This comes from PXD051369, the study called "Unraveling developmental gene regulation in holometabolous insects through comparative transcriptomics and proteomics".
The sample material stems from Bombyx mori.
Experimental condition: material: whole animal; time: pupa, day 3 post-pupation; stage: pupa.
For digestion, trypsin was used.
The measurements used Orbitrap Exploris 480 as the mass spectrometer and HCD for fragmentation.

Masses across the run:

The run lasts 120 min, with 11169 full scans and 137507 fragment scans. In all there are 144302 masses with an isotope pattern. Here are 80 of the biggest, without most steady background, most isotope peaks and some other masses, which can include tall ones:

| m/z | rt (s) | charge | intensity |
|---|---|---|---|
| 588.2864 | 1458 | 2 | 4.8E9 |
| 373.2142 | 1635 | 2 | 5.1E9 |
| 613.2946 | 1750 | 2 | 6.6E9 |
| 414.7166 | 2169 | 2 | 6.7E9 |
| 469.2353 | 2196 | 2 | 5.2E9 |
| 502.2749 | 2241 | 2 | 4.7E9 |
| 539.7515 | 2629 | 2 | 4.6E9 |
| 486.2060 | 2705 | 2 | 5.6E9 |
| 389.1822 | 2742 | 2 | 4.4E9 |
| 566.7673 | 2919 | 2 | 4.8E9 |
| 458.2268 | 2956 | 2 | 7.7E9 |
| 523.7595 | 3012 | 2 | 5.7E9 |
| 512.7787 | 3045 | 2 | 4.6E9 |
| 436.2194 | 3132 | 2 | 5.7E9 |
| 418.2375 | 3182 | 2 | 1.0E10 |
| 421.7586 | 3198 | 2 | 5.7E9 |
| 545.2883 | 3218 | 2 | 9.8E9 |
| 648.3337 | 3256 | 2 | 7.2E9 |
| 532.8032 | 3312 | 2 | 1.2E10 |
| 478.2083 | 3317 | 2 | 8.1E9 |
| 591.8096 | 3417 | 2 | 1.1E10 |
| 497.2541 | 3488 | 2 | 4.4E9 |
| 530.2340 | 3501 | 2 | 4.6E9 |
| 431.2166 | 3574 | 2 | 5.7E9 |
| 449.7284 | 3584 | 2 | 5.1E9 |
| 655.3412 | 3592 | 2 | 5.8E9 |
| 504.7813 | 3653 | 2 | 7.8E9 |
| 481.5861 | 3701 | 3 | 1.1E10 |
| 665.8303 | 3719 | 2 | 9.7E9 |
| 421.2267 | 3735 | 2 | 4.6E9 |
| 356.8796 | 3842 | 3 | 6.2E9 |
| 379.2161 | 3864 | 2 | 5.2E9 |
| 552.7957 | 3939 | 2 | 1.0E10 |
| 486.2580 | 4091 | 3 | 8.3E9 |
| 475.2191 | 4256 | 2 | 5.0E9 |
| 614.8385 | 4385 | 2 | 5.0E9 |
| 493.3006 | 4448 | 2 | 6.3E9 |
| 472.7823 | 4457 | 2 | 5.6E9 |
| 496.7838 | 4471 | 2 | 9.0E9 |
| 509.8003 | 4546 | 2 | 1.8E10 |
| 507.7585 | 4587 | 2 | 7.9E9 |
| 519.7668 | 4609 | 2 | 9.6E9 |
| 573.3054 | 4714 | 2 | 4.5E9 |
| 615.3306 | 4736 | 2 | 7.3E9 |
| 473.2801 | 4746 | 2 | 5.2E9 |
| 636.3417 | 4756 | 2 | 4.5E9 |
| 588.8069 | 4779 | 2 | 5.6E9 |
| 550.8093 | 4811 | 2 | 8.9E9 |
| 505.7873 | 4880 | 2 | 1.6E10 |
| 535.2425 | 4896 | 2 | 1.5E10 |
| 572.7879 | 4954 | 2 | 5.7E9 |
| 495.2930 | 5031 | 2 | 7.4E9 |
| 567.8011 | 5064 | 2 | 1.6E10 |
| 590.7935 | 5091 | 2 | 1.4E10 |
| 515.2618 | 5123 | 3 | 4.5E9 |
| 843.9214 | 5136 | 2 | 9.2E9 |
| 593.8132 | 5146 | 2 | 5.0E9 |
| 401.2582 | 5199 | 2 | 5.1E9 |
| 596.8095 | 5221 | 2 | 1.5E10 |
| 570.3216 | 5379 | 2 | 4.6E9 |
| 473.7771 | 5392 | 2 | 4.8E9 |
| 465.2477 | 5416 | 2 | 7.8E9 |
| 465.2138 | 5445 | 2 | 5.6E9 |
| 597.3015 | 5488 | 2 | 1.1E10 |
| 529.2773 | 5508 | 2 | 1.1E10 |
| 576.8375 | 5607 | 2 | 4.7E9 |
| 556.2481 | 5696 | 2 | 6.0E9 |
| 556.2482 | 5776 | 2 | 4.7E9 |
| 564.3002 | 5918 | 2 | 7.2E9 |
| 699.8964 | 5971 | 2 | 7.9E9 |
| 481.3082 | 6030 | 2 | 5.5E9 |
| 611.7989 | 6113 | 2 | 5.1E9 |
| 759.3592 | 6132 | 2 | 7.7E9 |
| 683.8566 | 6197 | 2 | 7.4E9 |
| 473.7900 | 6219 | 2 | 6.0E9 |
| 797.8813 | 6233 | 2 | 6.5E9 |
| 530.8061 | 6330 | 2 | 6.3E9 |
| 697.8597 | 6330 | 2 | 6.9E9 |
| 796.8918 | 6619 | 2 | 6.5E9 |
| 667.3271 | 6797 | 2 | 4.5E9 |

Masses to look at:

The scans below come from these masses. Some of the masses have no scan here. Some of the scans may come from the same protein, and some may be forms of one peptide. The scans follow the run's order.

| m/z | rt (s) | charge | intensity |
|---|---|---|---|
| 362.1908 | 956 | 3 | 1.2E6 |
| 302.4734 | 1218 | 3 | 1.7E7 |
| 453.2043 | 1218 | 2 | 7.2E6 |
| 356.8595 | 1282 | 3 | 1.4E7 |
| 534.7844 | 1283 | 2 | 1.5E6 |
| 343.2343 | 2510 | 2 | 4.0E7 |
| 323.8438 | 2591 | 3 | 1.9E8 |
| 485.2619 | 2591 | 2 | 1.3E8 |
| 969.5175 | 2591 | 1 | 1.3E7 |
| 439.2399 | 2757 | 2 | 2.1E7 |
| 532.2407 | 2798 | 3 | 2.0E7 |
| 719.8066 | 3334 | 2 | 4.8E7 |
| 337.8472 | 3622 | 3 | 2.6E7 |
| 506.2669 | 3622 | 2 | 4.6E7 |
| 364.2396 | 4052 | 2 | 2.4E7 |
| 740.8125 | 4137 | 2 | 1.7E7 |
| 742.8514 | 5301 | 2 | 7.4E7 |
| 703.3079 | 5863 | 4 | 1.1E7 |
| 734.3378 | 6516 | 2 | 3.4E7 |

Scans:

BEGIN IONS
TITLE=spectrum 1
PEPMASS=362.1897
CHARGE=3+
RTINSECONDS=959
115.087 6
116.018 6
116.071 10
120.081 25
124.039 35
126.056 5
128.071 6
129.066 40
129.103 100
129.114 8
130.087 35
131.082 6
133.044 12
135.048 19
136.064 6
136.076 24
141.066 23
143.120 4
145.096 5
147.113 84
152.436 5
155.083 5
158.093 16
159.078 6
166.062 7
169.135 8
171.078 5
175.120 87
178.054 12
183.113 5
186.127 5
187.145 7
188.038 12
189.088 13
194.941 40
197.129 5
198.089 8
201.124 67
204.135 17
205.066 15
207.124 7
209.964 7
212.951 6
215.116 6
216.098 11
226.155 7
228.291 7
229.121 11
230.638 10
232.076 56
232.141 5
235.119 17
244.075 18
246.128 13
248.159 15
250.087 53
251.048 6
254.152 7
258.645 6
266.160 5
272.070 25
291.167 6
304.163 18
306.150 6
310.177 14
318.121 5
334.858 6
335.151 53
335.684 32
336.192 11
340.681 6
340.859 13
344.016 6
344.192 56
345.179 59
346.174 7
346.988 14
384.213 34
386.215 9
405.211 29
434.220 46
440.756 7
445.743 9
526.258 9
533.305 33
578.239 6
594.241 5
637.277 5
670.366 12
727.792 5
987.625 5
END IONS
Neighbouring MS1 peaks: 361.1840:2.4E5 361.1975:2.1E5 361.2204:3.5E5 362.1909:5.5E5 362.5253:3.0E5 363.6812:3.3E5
Fragment assignments:
  129.114 immonium R
  141.066 b(2)-64
  158.093 y(1)-17
  175.120 y(1)
  205.066 b(2)
  254.152 b(3)-64
  258.645 y(4)-17^2
  304.163 y(2)
  335.684 y(5)^2
  340.681 b(6)^2
  340.859 prec-64^3
  384.213 y(6)^2
  405.211 y(3)
  440.756 y(7)^2
  533.305 y(4)
  670.366 y(5)
Best candidate: GM[Oxidation]IPHKTER [0.99]
From: Large ribosomal subunit protein uL13 (RpL13A, Q5UAS5)

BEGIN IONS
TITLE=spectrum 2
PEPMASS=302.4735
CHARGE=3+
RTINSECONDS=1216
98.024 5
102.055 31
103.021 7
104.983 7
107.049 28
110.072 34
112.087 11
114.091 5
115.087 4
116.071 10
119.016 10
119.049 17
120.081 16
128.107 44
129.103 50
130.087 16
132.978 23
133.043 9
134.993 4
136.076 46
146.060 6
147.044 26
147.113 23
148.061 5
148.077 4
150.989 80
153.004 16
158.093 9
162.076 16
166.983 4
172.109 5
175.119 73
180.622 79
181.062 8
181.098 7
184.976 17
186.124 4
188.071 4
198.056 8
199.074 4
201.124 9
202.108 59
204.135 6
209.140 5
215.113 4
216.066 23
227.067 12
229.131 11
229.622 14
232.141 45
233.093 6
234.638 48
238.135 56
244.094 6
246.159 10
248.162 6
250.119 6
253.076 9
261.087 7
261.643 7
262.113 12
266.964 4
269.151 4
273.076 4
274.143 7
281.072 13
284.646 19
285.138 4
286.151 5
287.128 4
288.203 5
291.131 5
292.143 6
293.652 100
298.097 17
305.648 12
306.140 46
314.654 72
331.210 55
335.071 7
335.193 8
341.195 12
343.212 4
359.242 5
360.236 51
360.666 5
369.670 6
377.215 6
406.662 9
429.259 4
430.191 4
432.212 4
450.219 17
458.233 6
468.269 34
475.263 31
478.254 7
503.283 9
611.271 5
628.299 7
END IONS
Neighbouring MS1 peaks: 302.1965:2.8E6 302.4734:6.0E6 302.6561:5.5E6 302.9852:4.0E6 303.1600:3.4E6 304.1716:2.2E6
Fragment assignments:
  110.072 immonium H
  112.087 immonium R-17
  133.043 immonium C(cam)
  136.076 immonium Y
  158.093 y(1)-17
  175.119 y(1)
  215.113 y(2)-17
  232.141 y(2)
  234.638 y(4)^2
  250.119 a(2)
  261.087 b(2)-17
  306.140 y(5)-17^2
  314.654 y(5)^2
  331.210 y(3)
  468.269 y(4)
  611.271 y(5)-17
  628.299 y(5)
Best candidate: NYC[Carbamidomethyl]HVGR [0.99]
From: Large ribosomal subunit protein uL13 (RpL13A, Q5UAS5)

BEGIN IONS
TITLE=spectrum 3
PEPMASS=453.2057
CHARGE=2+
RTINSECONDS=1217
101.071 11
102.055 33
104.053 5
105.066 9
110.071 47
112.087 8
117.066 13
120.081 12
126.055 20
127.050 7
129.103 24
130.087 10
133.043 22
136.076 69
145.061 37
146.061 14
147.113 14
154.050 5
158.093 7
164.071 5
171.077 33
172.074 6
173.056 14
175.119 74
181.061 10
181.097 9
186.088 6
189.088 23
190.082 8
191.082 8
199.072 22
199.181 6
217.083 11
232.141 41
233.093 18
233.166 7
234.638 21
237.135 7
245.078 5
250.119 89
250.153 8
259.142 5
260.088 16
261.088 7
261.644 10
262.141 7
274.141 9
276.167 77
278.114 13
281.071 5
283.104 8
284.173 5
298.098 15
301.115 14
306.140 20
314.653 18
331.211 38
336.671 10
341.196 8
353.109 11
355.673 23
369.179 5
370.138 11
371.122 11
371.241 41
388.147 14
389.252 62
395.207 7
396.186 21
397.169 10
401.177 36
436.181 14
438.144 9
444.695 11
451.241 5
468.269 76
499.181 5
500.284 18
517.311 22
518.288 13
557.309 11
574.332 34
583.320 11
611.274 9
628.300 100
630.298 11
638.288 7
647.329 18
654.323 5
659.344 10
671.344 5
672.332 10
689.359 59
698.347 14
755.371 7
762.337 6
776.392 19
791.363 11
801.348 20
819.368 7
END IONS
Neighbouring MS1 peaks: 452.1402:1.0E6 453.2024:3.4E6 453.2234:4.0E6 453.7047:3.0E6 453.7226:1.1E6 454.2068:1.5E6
Same neutral mass as scan 2, at another charge and at about the same time. Recurring here: scan 2's y(1), y(2), y(3), y(4), y(4)^2, y(5) and y(5)^2.
Fragment assignments:
  110.071 immonium H
  112.087 immonium R-17
  133.043 immonium C(cam)
  136.076 immonium Y
  158.093 y(1)-17
  175.119 y(1)
  232.141 y(2)
  234.638 y(4)^2
  250.119 a(2)
  261.088 b(2)-17
  278.114 b(2)
  306.140 y(5)-17^2
  314.653 y(5)^2
  331.211 y(3)
  396.186 y(6)^2
  397.169 internal C[Carbamidomethyl]HV
  438.144 b(3)
  444.695 prec-17^2
  451.241 y(4)-17
  468.269 y(4)
  611.274 y(5)-17
  628.300 y(5)
  791.363 y(6)
Best candidate: NYC[Carbamidomethyl]HVGR [0.99]
From: Large ribosomal subunit protein uL13 (RpL13A, Q5UAS5)

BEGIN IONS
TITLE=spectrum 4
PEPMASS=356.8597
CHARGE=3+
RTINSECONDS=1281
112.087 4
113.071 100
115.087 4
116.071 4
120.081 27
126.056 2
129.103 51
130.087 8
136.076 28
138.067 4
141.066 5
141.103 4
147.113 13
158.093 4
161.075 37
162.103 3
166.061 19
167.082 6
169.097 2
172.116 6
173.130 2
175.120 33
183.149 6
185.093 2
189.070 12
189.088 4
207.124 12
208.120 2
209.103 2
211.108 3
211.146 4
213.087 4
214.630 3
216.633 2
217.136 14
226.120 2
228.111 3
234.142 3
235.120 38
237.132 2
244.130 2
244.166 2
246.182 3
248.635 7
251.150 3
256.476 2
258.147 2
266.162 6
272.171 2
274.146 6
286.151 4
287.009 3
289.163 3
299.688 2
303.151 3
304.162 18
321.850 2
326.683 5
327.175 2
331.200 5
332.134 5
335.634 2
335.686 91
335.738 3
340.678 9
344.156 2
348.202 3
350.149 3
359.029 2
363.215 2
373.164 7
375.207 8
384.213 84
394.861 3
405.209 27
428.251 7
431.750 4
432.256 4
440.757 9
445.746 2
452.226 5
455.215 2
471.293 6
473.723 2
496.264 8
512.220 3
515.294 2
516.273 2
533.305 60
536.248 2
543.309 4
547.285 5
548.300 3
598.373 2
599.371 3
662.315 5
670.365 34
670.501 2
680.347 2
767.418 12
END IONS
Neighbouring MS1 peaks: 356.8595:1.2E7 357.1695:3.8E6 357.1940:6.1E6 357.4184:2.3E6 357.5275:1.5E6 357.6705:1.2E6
Compared with scan 1, the neutral mass is about 15.99 Da lighter. Recurring here: scan 1's y(1), y(2), y(3), y(4), y(5), y(5)^2, y(6)^2 and y(7)^2. Moved by the same mass: scan 1's b(2) to 189.070.
Fragment assignments:
  112.087 immonium R-17
  158.093 y(1)-17
  161.075 a(2)
  175.120 y(1)
  183.149 internal IP-28
  189.070 b(2)
  207.124 internal PH-28
  211.146 internal IP
  235.120 internal PH
  256.476 y(6)^3
  266.162 internal HK
  286.151 y(2)-18
  304.162 y(2)
  326.683 y(5)-18^2
  327.175 y(5)-17^2
  335.686 y(5)^2
  348.202 internal IPH
  363.215 internal PHK
  375.207 y(6)-18^2
  384.213 y(6)^2
  405.209 y(3)
  431.750 y(7)-18^2
  432.256 y(7)-18^2+i
  440.757 y(7)^2
  515.294 y(4)-18
  516.273 y(4)-17
  533.305 y(4)
  670.365 y(5)
  767.418 y(6)
Best candidate: GMIPHKTER [0.99]
From: Large ribosomal subunit protein uL13 (RpL13A, Q5UAS5)

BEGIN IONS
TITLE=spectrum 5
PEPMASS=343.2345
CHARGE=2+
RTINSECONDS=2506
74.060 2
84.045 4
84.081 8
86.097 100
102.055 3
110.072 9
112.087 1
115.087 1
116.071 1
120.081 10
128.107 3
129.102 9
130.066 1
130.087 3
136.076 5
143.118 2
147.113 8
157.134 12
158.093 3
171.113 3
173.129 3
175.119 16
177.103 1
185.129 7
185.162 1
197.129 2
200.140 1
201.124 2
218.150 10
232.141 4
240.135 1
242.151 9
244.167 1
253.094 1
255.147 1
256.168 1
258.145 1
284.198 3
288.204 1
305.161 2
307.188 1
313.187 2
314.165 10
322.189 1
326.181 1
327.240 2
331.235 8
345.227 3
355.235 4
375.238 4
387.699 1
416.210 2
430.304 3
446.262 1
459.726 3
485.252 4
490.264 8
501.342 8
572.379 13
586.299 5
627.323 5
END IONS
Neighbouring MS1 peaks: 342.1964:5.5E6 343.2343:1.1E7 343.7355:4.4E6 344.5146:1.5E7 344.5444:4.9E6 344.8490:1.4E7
Fragment assignments:
  84.081 immonium K-17
  86.097 immonium L/I
  129.102 y(1)-18
  130.087 y(1)-17
  143.118 internal AV-28
  147.113 y(1)
  157.134 a(2)
  171.113 internal AV
  185.129 b(2)
  200.140 y(2)-18
  201.124 y(2)-17
  218.150 y(2)
  242.151 internal AAV
  256.168 b(3)
  284.198 internal AVI
  327.240 a(4)
  331.235 y(3)
  355.235 b(4)
  430.304 y(4)
  501.342 y(5)
  572.379 y(6)
Best candidate: LAAVIAK [0.65]; or IAAVIAK [0.30]
These differ only by I and L, which have the same mass.
From: Large ribosomal subunit protein uL13 (RpL13A, Q5UAS5)

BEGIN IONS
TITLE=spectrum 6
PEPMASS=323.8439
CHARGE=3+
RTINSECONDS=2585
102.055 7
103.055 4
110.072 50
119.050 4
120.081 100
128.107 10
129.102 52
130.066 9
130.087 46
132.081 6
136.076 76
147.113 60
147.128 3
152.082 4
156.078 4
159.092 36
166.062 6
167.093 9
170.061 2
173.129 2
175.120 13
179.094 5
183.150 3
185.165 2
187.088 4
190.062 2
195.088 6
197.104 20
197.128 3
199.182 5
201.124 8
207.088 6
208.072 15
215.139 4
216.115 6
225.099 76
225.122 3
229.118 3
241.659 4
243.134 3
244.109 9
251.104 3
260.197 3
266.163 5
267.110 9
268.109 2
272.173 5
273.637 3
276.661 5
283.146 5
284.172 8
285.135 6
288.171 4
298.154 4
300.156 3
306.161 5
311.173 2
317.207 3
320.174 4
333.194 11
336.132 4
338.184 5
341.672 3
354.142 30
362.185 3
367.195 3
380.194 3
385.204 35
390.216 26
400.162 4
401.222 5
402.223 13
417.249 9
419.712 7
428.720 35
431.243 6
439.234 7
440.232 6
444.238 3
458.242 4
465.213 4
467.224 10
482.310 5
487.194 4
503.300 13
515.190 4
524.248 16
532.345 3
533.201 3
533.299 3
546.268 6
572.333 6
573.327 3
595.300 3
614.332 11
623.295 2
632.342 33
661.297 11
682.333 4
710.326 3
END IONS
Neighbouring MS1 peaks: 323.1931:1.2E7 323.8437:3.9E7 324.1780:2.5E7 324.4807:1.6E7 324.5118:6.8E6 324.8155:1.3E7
Fragment assignments:
  102.055 immonium E
  110.072 immonium H
  129.102 y(1)-18
  130.087 y(1)-17
  147.113 y(1)
  159.092 immonium W
  173.129 a(2)
  201.124 b(2)
  300.156 internal EIG
  320.174 b(3)-18
  333.194 y(2)
  336.132 internal SHE-18
  338.184 b(3)
  354.142 internal SHE
  362.185 internal HEI-18
  380.194 internal HEI
  385.204 y(6)^2
  390.216 y(3)
  419.712 y(7)-18^2
  428.720 y(7)^2
  439.234 a(4)
  467.224 b(4)
  503.300 y(4)
  614.332 y(5)-18
  632.342 y(5)
Best candidate: LSHEIGWK [0.99]
From: Large ribosomal subunit protein uL13 (RpL13A, Q5UAS5)

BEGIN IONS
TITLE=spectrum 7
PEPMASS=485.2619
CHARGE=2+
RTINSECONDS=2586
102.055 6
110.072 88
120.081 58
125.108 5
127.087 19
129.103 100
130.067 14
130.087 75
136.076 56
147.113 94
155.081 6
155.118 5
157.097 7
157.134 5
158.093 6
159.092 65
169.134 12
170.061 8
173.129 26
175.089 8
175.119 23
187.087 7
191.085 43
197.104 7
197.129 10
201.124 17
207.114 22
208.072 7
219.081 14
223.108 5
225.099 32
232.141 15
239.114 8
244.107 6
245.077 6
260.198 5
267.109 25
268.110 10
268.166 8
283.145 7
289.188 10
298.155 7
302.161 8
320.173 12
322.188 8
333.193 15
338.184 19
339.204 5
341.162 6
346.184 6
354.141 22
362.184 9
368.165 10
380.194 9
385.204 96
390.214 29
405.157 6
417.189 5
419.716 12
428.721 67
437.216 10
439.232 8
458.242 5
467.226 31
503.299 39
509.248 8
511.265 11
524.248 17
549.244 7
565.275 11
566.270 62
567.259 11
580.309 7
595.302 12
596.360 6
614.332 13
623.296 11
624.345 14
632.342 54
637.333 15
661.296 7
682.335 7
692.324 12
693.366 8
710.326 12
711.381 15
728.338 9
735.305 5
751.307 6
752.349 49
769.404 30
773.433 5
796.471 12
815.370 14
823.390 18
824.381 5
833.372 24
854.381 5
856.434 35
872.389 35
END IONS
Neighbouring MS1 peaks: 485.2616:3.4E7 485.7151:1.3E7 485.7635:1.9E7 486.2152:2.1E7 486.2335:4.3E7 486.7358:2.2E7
The same neutral mass as scan 6, in a different charge state and at about the same time. The peaks in common include that scan's b(4), y(1), y(2), y(3), y(4), y(5), y(6)^2 and y(7)^2.
Fragment assignments:
  102.055 immonium E
  110.072 immonium H
  129.103 y(1)-18
  130.087 y(1)-17
  147.113 y(1)
  159.092 immonium W
  173.129 a(2)
  197.104 internal SH-28
  201.124 b(2)
  225.099 internal SH
  239.114 internal HE-28
  244.107 internal GW
  267.109 internal HE
  320.173 b(3)-18
  333.193 y(2)
  338.184 b(3)
  354.141 internal SHE
  362.184 internal HEI-18
  380.194 internal HEI
  385.204 y(6)^2
  390.214 y(3)
  419.716 y(7)-18^2
  428.721 y(7)^2
  437.216 internal HEIG
  439.232 a(4)
  467.226 b(4)
  503.299 y(4)
  580.309 b(5)
  614.332 y(5)-18
  632.342 y(5)
  637.333 b(6)
  769.404 y(6)
  856.434 y(7)
Best candidate: LSHEIGWK [0.99]
From: Large ribosomal subunit protein uL13 (RpL13A, Q5UAS5)
Another precursor seems to contribute: VGSYNEFR, 2+, precursor 486.24. Ions: b(2) 157.097, y(1) 175.119, y(2) 322.188, y(4) 565.275, y(5) 728.338, y(6) 815.370, y(7) 872.389

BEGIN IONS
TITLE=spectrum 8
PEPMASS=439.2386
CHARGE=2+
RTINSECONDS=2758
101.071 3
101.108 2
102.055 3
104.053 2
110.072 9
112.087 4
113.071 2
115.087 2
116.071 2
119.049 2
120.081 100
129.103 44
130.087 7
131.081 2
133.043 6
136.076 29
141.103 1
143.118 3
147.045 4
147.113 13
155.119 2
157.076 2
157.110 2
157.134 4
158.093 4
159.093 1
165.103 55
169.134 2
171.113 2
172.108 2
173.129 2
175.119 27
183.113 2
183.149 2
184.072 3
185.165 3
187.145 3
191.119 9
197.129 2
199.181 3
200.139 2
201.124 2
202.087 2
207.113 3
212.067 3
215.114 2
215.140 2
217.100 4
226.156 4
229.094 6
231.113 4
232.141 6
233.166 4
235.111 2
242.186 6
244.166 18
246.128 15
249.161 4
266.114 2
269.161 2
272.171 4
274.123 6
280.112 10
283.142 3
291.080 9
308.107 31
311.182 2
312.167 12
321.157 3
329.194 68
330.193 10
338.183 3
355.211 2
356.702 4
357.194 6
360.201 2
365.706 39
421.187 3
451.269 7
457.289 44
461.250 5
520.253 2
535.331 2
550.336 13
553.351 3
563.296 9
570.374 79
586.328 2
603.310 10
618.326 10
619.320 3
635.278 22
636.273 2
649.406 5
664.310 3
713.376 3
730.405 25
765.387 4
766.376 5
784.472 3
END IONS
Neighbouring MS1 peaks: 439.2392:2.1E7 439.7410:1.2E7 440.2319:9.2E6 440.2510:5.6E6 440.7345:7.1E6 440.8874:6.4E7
Fragment assignments:
  101.108 immonium K
  112.087 immonium R-17
  120.081 immonium F
  133.043 immonium C(cam)
  157.110 y(1)-18
  158.093 y(1)-17
  175.119 y(1)
  215.114 y(2)-17
  226.156 internal KP
  232.141 y(2)
  242.186 internal LK
  246.128 internal C[Carbamidomethyl]L-28
  274.123 internal C[Carbamidomethyl]L
  280.112 a(2)
  308.107 b(2)
  311.182 y(3)-18
  312.167 y(3)-17
  329.194 y(3)
  357.194 y(6)-17^2
  365.706 y(6)^2
  421.187 b(3)
  457.289 y(4)
  553.351 y(5)-17
  570.374 y(5)
  713.376 y(6)-17
  730.405 y(6)
Best candidate: FC[Carbamidomethyl]LKPGR [0.99]
From: Large ribosomal subunit protein uL13 (RpL13A, Q5UAS5)

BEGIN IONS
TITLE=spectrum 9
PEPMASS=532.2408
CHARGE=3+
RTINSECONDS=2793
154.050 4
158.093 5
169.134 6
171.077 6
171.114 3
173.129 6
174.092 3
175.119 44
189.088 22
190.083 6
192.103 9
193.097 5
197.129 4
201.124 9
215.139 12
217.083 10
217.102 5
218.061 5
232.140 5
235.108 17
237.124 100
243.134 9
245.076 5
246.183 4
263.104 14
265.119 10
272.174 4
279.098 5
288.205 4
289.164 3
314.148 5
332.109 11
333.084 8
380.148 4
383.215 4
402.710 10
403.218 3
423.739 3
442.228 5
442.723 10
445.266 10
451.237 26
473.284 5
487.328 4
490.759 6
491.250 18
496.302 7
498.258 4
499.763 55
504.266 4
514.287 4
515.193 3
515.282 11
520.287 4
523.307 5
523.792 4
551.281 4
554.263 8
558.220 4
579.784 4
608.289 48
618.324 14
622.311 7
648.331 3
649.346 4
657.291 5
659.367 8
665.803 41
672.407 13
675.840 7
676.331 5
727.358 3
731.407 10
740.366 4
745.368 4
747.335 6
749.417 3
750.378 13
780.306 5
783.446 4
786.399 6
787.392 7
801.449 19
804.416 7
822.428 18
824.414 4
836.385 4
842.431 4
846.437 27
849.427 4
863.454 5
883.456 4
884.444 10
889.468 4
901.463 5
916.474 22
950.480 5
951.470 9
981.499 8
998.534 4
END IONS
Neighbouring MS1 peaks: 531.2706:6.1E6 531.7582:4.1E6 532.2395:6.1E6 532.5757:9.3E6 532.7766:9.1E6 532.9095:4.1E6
Fragment assignments:
  158.093 y(1)-17
  175.119 y(1)
  218.061 internal GC[Carbamidomethyl]
  235.108 internal FD-28
  237.124 a(2)
  263.104 internal FD
  265.119 b(2)
  279.098 internal YD
  333.084 internal DGC[Carbamidomethyl]
  380.148 b(3)
  402.710 y(6)^2
  442.228 y(7)-18^2
  442.723 y(7)-17^2
  445.266 y(3)
  451.237 y(7)^2
  490.759 y(8)-18^2
  491.250 y(8)-17^2
  499.763 y(8)^2
  554.263 internal PPPFD
  579.784 y(9)^2
  608.289 y(10)^2
  657.291 y(11)-17^2
  665.803 y(11)^2
  727.358 internal PPFDNR
  747.335 y(12)^2
  786.399 y(6)-18
  787.392 y(6)-17
  804.416 y(6)
  883.456 y(7)-18
  884.444 y(7)-17
  901.463 y(7)
  981.499 y(8)-17
Best candidate: TYDGC[Carbamidomethyl]PPPFDNRR [0.99]
From: Large ribosomal subunit protein uL13 (RpL13A, Q5UAS5)

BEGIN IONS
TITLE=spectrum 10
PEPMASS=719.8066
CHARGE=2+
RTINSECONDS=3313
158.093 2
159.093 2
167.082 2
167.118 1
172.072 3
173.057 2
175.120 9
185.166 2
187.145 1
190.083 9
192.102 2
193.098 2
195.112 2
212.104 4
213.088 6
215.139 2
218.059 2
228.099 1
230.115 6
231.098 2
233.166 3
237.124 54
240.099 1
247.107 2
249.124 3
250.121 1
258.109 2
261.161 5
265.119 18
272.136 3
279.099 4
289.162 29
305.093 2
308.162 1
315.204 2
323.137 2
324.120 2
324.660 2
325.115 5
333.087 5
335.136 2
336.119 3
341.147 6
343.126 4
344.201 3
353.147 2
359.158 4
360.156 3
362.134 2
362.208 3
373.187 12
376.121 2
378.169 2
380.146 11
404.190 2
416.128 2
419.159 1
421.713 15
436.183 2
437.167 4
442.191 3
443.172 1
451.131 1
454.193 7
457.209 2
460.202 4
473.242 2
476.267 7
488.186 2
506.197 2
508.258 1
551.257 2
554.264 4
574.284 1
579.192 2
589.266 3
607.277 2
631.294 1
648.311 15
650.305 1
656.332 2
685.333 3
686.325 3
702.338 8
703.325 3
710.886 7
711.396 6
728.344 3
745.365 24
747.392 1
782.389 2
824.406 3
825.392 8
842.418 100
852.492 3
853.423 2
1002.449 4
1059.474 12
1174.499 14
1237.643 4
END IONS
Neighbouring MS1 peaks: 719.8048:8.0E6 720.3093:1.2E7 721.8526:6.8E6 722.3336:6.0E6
Relative to scan 9, the neutral mass is about 156.10 Da lighter. Recurring here: scan 9's b(2), b(3) and y(1). Moved by the same mass, divided by the ion's charge: scan 9's y(3) to 289.162 (y(2) here), y(6) to 648.311 (y(5) here), y(7) to 745.365 (y(6) here), y(7)^2 to 373.187 (y(6)^2 here), y(8)^2 to 421.713 (y(7)^2 here).
Fragment assignments:
  158.093 y(1)-17
  167.118 internal PP-28
  173.057 internal DG
  175.120 y(1)
  195.112 internal PP
  218.059 internal GC[Carbamidomethyl]
  237.124 a(2)
  247.107 b(2)-18
  265.119 b(2)
  272.136 y(2)-17
  279.099 internal YD
  289.162 y(2)
  333.087 internal DGC[Carbamidomethyl]
  336.119 internal YDG
  360.156 internal PFD
  362.134 b(3)-18
  373.187 y(6)^2
  380.146 b(3)
  404.190 y(3)
  419.159 b(4)-18
  421.713 y(7)^2
  437.167 b(4)
  457.209 internal PPFD
  551.257 y(4)
  554.264 internal PPPFD
  579.192 b(5)-18
  648.311 y(5)
  728.344 y(6)-17
  745.365 y(6)
  824.406 y(7)-18
  825.392 y(7)-17
  842.418 y(7)
  1002.449 y(8)
  1059.474 y(9)
  1174.499 y(10)
Best candidate: TYDGC[Carbamidomethyl]PPPFDNR [0.99]
From: Large ribosomal subunit protein uL13 (RpL13A, Q5UAS5)

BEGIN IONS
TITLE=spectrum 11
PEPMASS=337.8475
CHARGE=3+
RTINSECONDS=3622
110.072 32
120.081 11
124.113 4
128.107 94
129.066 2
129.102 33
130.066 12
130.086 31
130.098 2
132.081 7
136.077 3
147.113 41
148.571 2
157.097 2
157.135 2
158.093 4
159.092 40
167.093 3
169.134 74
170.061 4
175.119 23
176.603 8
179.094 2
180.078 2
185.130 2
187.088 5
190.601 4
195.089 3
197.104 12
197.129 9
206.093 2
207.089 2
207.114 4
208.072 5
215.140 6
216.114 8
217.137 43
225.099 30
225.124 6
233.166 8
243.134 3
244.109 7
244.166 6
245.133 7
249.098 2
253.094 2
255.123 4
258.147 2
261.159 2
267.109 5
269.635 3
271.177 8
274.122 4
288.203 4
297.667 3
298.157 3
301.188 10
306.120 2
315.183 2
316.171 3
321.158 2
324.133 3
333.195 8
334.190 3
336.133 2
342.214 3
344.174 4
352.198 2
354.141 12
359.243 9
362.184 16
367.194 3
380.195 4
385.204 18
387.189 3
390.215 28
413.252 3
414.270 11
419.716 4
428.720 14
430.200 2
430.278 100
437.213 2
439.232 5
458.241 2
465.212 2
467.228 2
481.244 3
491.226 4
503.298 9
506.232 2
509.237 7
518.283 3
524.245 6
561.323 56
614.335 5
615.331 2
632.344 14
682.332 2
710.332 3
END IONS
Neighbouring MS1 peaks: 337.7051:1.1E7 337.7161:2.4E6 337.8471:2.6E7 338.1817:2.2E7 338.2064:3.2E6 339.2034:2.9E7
Against scan 6, the neutral mass is about 42.01 Da heavier. Shared peaks include scan 6's y(1), y(2), y(3), y(4), y(5), y(6)^2 and y(7)^2. Shifted by that mass: scan 6's b(2) to 243.134, b(3) to 380.195, b(4) to 509.237.
Fragment assignments:
  110.072 immonium H
  128.107 a(1)
  129.102 y(1)-18
  130.086 y(1)-17
  147.113 y(1)
  159.092 immonium W
  190.601 b(3)^2
  215.140 a(2)
  225.124 b(2)-18
  243.134 b(2)
  255.123 b(4)^2
  315.183 y(2)-18
  316.171 y(2)-17
  333.195 y(2)
  336.133 internal SHE-18
  352.198 a(3)
  354.141 internal SHE
  362.184 b(3)-18
  380.195 b(3)
  385.204 y(6)^2
  390.215 y(3)
  419.716 y(7)-18^2
  428.720 y(7)^2
  437.213 internal HEIG
  467.228 internal SHEI
  481.244 a(4)
  491.226 b(4)-18
  503.298 y(4)
  509.237 b(4)
  614.335 y(5)-18
  632.344 y(5)
Best candidate: [Acetyl]-LSHEIGWK [0.85]
From: Large ribosomal subunit protein uL13 (RpL13A, Q5UAS5)

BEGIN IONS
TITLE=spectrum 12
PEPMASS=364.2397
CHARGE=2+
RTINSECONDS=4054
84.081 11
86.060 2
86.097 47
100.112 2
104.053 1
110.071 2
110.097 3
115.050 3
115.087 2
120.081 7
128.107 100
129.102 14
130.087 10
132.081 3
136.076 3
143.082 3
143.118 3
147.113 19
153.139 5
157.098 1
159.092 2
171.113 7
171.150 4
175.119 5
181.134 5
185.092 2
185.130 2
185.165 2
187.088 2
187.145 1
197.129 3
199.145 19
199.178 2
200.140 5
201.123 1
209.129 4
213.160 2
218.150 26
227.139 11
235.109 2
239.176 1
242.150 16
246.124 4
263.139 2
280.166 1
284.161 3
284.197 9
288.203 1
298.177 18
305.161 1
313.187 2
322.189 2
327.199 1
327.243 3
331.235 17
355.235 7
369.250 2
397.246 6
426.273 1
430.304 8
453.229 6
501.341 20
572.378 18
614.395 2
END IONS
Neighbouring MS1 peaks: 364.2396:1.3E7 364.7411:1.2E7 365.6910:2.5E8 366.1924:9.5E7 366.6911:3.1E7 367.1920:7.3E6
Fragment assignments:
  84.081 immonium K-17
  86.097 immonium L/I
  115.087 internal AA-28
  128.107 a(1)
  129.102 y(1)-18
  130.087 y(1)-17
  143.082 internal AA
  143.118 internal AV-28
  147.113 y(1)
  171.113 internal AV
  185.130 internal IA
  185.165 internal VI-28
  199.145 a(2)
  200.140 y(2)-18
  201.123 y(2)-17
  209.129 b(2)-18
  213.160 internal VI
  218.150 y(2)
  227.139 b(2)
  242.150 internal AAV
  280.166 b(3)-18
  284.197 internal AVI
  298.177 b(3)
  331.235 y(3)
  355.235 prec-18^2
  369.250 a(4)
  397.246 b(4)
  430.304 y(4)
  501.341 y(5)
  572.378 y(6)
Best candidate: [Acetyl]-IAAVIAK [0.45]; or [Acetyl]-LAAVIAK [0.45]
These differ only by I and L, which have the same mass.
From: Large ribosomal subunit protein uL13 (RpL13A, Q5UAS5)

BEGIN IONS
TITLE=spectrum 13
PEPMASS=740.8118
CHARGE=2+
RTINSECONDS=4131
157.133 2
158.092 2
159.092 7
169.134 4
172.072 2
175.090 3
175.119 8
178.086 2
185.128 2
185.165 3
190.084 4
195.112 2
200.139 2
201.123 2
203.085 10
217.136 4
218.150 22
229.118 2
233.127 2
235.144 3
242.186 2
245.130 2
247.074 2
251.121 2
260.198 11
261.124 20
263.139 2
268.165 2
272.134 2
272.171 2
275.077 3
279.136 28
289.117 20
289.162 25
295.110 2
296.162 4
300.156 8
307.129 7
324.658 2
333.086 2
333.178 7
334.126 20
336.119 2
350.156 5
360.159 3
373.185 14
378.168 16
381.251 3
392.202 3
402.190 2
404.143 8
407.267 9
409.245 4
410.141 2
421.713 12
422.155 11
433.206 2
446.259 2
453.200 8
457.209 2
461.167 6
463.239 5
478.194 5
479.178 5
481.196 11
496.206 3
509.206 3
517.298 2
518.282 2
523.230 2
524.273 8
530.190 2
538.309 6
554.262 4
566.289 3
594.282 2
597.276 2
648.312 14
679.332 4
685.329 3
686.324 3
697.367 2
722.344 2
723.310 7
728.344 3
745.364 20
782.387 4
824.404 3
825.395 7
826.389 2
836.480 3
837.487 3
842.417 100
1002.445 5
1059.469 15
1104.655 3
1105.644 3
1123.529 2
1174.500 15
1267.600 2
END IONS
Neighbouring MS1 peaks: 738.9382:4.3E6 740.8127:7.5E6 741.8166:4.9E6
Compared with scan 10, this peptide measures about 42.01 Da heavier. The peaks in common include scan 10's y(5), y(6), y(6)^2, y(7), y(7)^2, y(8), y(9) and y(10). Moved by the same mass: that scan's b(2) to 307.129, b(3) to 422.155, b(4) to 479.178.
Fragment assignments:
  158.092 y(1)-17
  175.119 y(1)
  195.112 internal PP
  245.130 internal PF
  272.134 y(2)-17
  279.136 a(2)
  289.117 b(2)-18
  289.162 y(2)
  307.129 b(2)
  333.086 internal DGC[Carbamidomethyl]
  336.119 internal YDG
  360.159 internal PFD
  373.185 y(6)^2
  404.143 b(3)-18
  421.713 y(7)^2
  422.155 b(3)
  457.209 internal PPFD
  461.167 b(4)-18
  479.178 b(4)
  554.262 internal PPPFD
  648.312 y(5)
  728.344 y(6)-17
  745.364 y(6)
  824.404 y(7)-18
  825.395 y(7)-17
  842.417 y(7)
  1002.445 y(8)
  1059.469 y(9)
  1174.500 y(10)
Best candidate: [Acetyl]-TYDGC[Carbamidomethyl]PPPFDNR [0.85]
From: Large ribosomal subunit protein uL13 (RpL13A, Q5UAS5)

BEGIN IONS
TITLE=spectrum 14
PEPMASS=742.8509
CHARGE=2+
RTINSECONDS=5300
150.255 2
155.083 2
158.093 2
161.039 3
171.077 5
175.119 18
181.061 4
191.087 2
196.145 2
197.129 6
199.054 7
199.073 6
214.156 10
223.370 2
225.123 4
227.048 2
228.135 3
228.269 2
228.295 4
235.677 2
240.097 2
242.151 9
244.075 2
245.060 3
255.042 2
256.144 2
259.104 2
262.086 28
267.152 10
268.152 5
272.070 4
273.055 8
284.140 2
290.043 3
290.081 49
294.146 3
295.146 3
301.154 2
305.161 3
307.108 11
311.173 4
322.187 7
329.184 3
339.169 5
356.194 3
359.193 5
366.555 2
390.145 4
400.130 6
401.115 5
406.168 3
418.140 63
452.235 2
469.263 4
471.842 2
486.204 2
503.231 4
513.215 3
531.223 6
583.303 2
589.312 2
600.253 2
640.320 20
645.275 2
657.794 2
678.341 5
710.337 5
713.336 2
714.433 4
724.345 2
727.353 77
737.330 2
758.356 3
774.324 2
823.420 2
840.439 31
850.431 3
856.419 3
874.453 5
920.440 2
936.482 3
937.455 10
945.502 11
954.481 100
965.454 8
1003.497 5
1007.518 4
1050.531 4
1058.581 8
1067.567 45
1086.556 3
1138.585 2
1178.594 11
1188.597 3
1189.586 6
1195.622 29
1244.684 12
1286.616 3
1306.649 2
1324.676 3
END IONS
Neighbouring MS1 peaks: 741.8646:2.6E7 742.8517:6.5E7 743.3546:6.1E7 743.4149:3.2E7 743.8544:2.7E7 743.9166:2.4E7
Fragment assignments:
  158.093 y(1)-17
  175.119 y(1)
  228.135 internal IN
  259.104 internal SGN
  262.086 a(2)
  267.152 internal FF-28
  272.070 b(2)-18
  290.081 b(2)
  295.146 internal FF
  305.161 y(2)-17
  322.187 y(2)
  356.194 internal QIN
  390.145 a(3)
  400.130 b(3)-18
  401.115 b(3)-17
  418.140 b(3)
  452.235 y(3)-17
  469.263 y(3)
  503.231 a(4)
  513.215 b(4)-18
  531.223 b(4)
  583.303 y(4)
  589.312 y(10)-18^2
  640.320 y(5)
  645.275 b(5)
  710.337 y(6)-17
  727.353 y(6)
  758.356 b(6)
  823.420 y(7)-17
  840.439 y(7)
  936.482 y(8)-18
  937.455 y(8)-17
  954.481 y(8)
  1050.531 y(9)-17
  1067.567 y(9)
  1178.594 y(10)-17
  1195.622 y(10)
  1306.649 y(11)-18
  1324.676 y(11)
Best candidate: C[Carbamidomethyl]EQINISGNFFR [0.99]
From: Large ribosomal subunit protein uL13 (RpL13A, Q5UAS5)
Another precursor seems to contribute: IQSVLAMGGNLVQR, 2+, precursor 743.42. Ions: b(2) 242.151, b(3) 329.184, y(8) 874.453, y(9) 945.502, y(10) 1058.581, y(12) 1244.684

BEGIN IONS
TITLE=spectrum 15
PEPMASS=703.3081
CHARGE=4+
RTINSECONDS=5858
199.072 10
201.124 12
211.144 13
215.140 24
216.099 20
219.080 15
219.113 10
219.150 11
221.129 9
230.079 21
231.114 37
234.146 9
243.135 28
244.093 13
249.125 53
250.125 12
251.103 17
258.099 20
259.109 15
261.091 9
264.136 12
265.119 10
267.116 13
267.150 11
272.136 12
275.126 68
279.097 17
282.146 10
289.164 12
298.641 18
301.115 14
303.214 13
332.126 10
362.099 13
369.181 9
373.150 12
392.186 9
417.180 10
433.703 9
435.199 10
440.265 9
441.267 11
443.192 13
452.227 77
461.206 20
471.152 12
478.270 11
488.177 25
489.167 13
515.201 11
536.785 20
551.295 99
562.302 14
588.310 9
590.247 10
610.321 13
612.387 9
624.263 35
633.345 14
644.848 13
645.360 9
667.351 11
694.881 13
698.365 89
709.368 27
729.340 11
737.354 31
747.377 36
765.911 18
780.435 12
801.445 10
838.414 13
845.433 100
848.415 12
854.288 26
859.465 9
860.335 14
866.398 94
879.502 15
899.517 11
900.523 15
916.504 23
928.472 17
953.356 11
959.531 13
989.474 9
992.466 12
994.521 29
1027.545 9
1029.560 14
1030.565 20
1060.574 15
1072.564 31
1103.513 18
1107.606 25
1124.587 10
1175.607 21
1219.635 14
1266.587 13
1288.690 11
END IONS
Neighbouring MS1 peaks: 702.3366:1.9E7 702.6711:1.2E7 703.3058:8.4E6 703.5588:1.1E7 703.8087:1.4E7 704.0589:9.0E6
Fragment assignments: no ion series assigned
Best candidate: not identified
Some peaks fit a peptide that may have been co-isolated: EFNDALELDTIVNASGDRK, 3+, precursor 703.02. Ions: y(2) 303.214, y(7) 747.377, y(9) 959.531, y(10) 1060.574, y(11) 1175.607, y(12) 1288.690

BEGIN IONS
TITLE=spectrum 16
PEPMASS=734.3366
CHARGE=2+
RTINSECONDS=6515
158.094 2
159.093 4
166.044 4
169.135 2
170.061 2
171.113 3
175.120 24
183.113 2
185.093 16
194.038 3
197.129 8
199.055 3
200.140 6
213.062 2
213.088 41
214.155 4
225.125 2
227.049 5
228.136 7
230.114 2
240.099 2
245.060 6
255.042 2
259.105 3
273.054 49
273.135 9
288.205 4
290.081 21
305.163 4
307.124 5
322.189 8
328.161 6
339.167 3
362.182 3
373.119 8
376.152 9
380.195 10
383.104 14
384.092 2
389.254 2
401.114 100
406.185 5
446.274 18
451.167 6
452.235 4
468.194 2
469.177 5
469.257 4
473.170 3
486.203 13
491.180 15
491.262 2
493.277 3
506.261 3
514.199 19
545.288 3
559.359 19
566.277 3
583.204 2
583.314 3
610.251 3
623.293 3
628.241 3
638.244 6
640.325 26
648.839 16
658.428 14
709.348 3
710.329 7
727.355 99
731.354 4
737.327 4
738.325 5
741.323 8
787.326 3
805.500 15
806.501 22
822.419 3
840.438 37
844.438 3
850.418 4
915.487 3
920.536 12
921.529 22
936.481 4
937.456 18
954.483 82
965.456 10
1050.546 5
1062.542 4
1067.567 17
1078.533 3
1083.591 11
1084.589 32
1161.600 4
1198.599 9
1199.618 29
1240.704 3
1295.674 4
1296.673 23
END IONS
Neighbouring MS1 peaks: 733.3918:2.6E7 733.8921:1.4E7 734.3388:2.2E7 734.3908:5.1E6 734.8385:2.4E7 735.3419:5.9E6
Against scan 14, this peptide measures about 17.03 Da lighter. Shared peaks include scan 14's y(1), y(2), y(3), y(5), y(6), y(7), y(8) and y(9). Moved by the same mass: scan 14's b(3) to 401.114, b(4) to 514.199, b(5) to 628.241, b(6) to 741.323.
Fragment assignments:
  158.094 y(1)-17
  175.120 y(1)
  197.129 internal Q[Ammonia-loss]I-28
  200.140 internal IN-28
  225.125 internal Q[Ammonia-loss]I
  228.136 internal IN
  259.105 internal SGN
  290.081 b(2)
  305.163 y(2)-17
  322.189 y(2)
  339.167 internal Q[Ammonia-loss]IN
  373.119 a(3)
  383.104 b(3)-18
  401.114 b(3)
  452.235 y(3)-17
  469.257 y(3)
  486.203 a(4)
  514.199 b(4)
  566.277 y(4)-17
  623.293 y(5)-17
  628.241 b(5)
  640.325 y(5)
  709.348 y(6)-18
  710.329 y(6)-17
  727.355 y(6)
  741.323 b(6)
  840.438 y(7)
  937.456 y(8)-17
  954.483 y(8)
  1050.546 y(9)-17
  1067.567 y(9)
Best candidate: C[Carbamidomethyl]EQ[Ammonia-loss]INISGNFFR [0.70]
From: Large ribosomal subunit protein uL13 (RpL13A, Q5UAS5), if the peptide is right

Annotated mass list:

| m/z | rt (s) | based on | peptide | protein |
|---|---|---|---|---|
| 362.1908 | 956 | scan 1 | GM[Oxidation]IPHKTER | RpL13A |
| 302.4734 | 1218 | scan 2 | NYC[Carbamidomethyl]HVGR | RpL13A |
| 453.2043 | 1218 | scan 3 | NYC[Carbamidomethyl]HVGR | RpL13A |
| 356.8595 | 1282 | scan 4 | GMIPHKTER | RpL13A |
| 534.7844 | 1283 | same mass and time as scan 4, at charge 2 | GMIPHKTER | RpL13A |
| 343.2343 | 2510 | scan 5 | LAAVIAK (I or L uncertain) | RpL13A |
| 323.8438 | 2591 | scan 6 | LSHEIGWK | RpL13A |
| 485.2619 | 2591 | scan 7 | LSHEIGWK | RpL13A |
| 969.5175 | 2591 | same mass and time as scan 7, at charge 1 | LSHEIGWK | RpL13A |
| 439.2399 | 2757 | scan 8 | FC[Carbamidomethyl]LKPGR | RpL13A |
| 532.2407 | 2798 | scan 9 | TYDGC[Carbamidomethyl]PPPFDNRR | RpL13A |
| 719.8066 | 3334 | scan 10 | TYDGC[Carbamidomethyl]PPPFDNR | RpL13A |
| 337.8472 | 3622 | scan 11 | [Acetyl]-LSHEIGWK | RpL13A |
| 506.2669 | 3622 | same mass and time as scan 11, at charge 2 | [Acetyl]-LSHEIGWK | RpL13A |
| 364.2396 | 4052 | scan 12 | [Acetyl]-IAAVIAK (I or L uncertain) | RpL13A |
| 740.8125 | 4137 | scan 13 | [Acetyl]-TYDGC[Carbamidomethyl]PPPFDNR | RpL13A |
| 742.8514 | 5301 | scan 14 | C[Carbamidomethyl]EQINISGNFFR | RpL13A |
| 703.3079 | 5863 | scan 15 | unlabelled | - |
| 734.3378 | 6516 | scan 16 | C[Carbamidomethyl]EQ[Ammonia-loss]INISGNFFR (uncertain) | RpL13A, if the peptide is right |

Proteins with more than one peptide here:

- Scans 1, 2, 3, 4, 5, 6, 7, 8, 9, 10, 11, 12, 13 and 14: 9 peptides of Large ribosomal subunit protein uL13 (RpL13A, Q5UAS5). These scans cover residues 21-27, 40-51, 88-96, 106-118 and 129-150 of its 204 residues. Scan 16 may belong here too.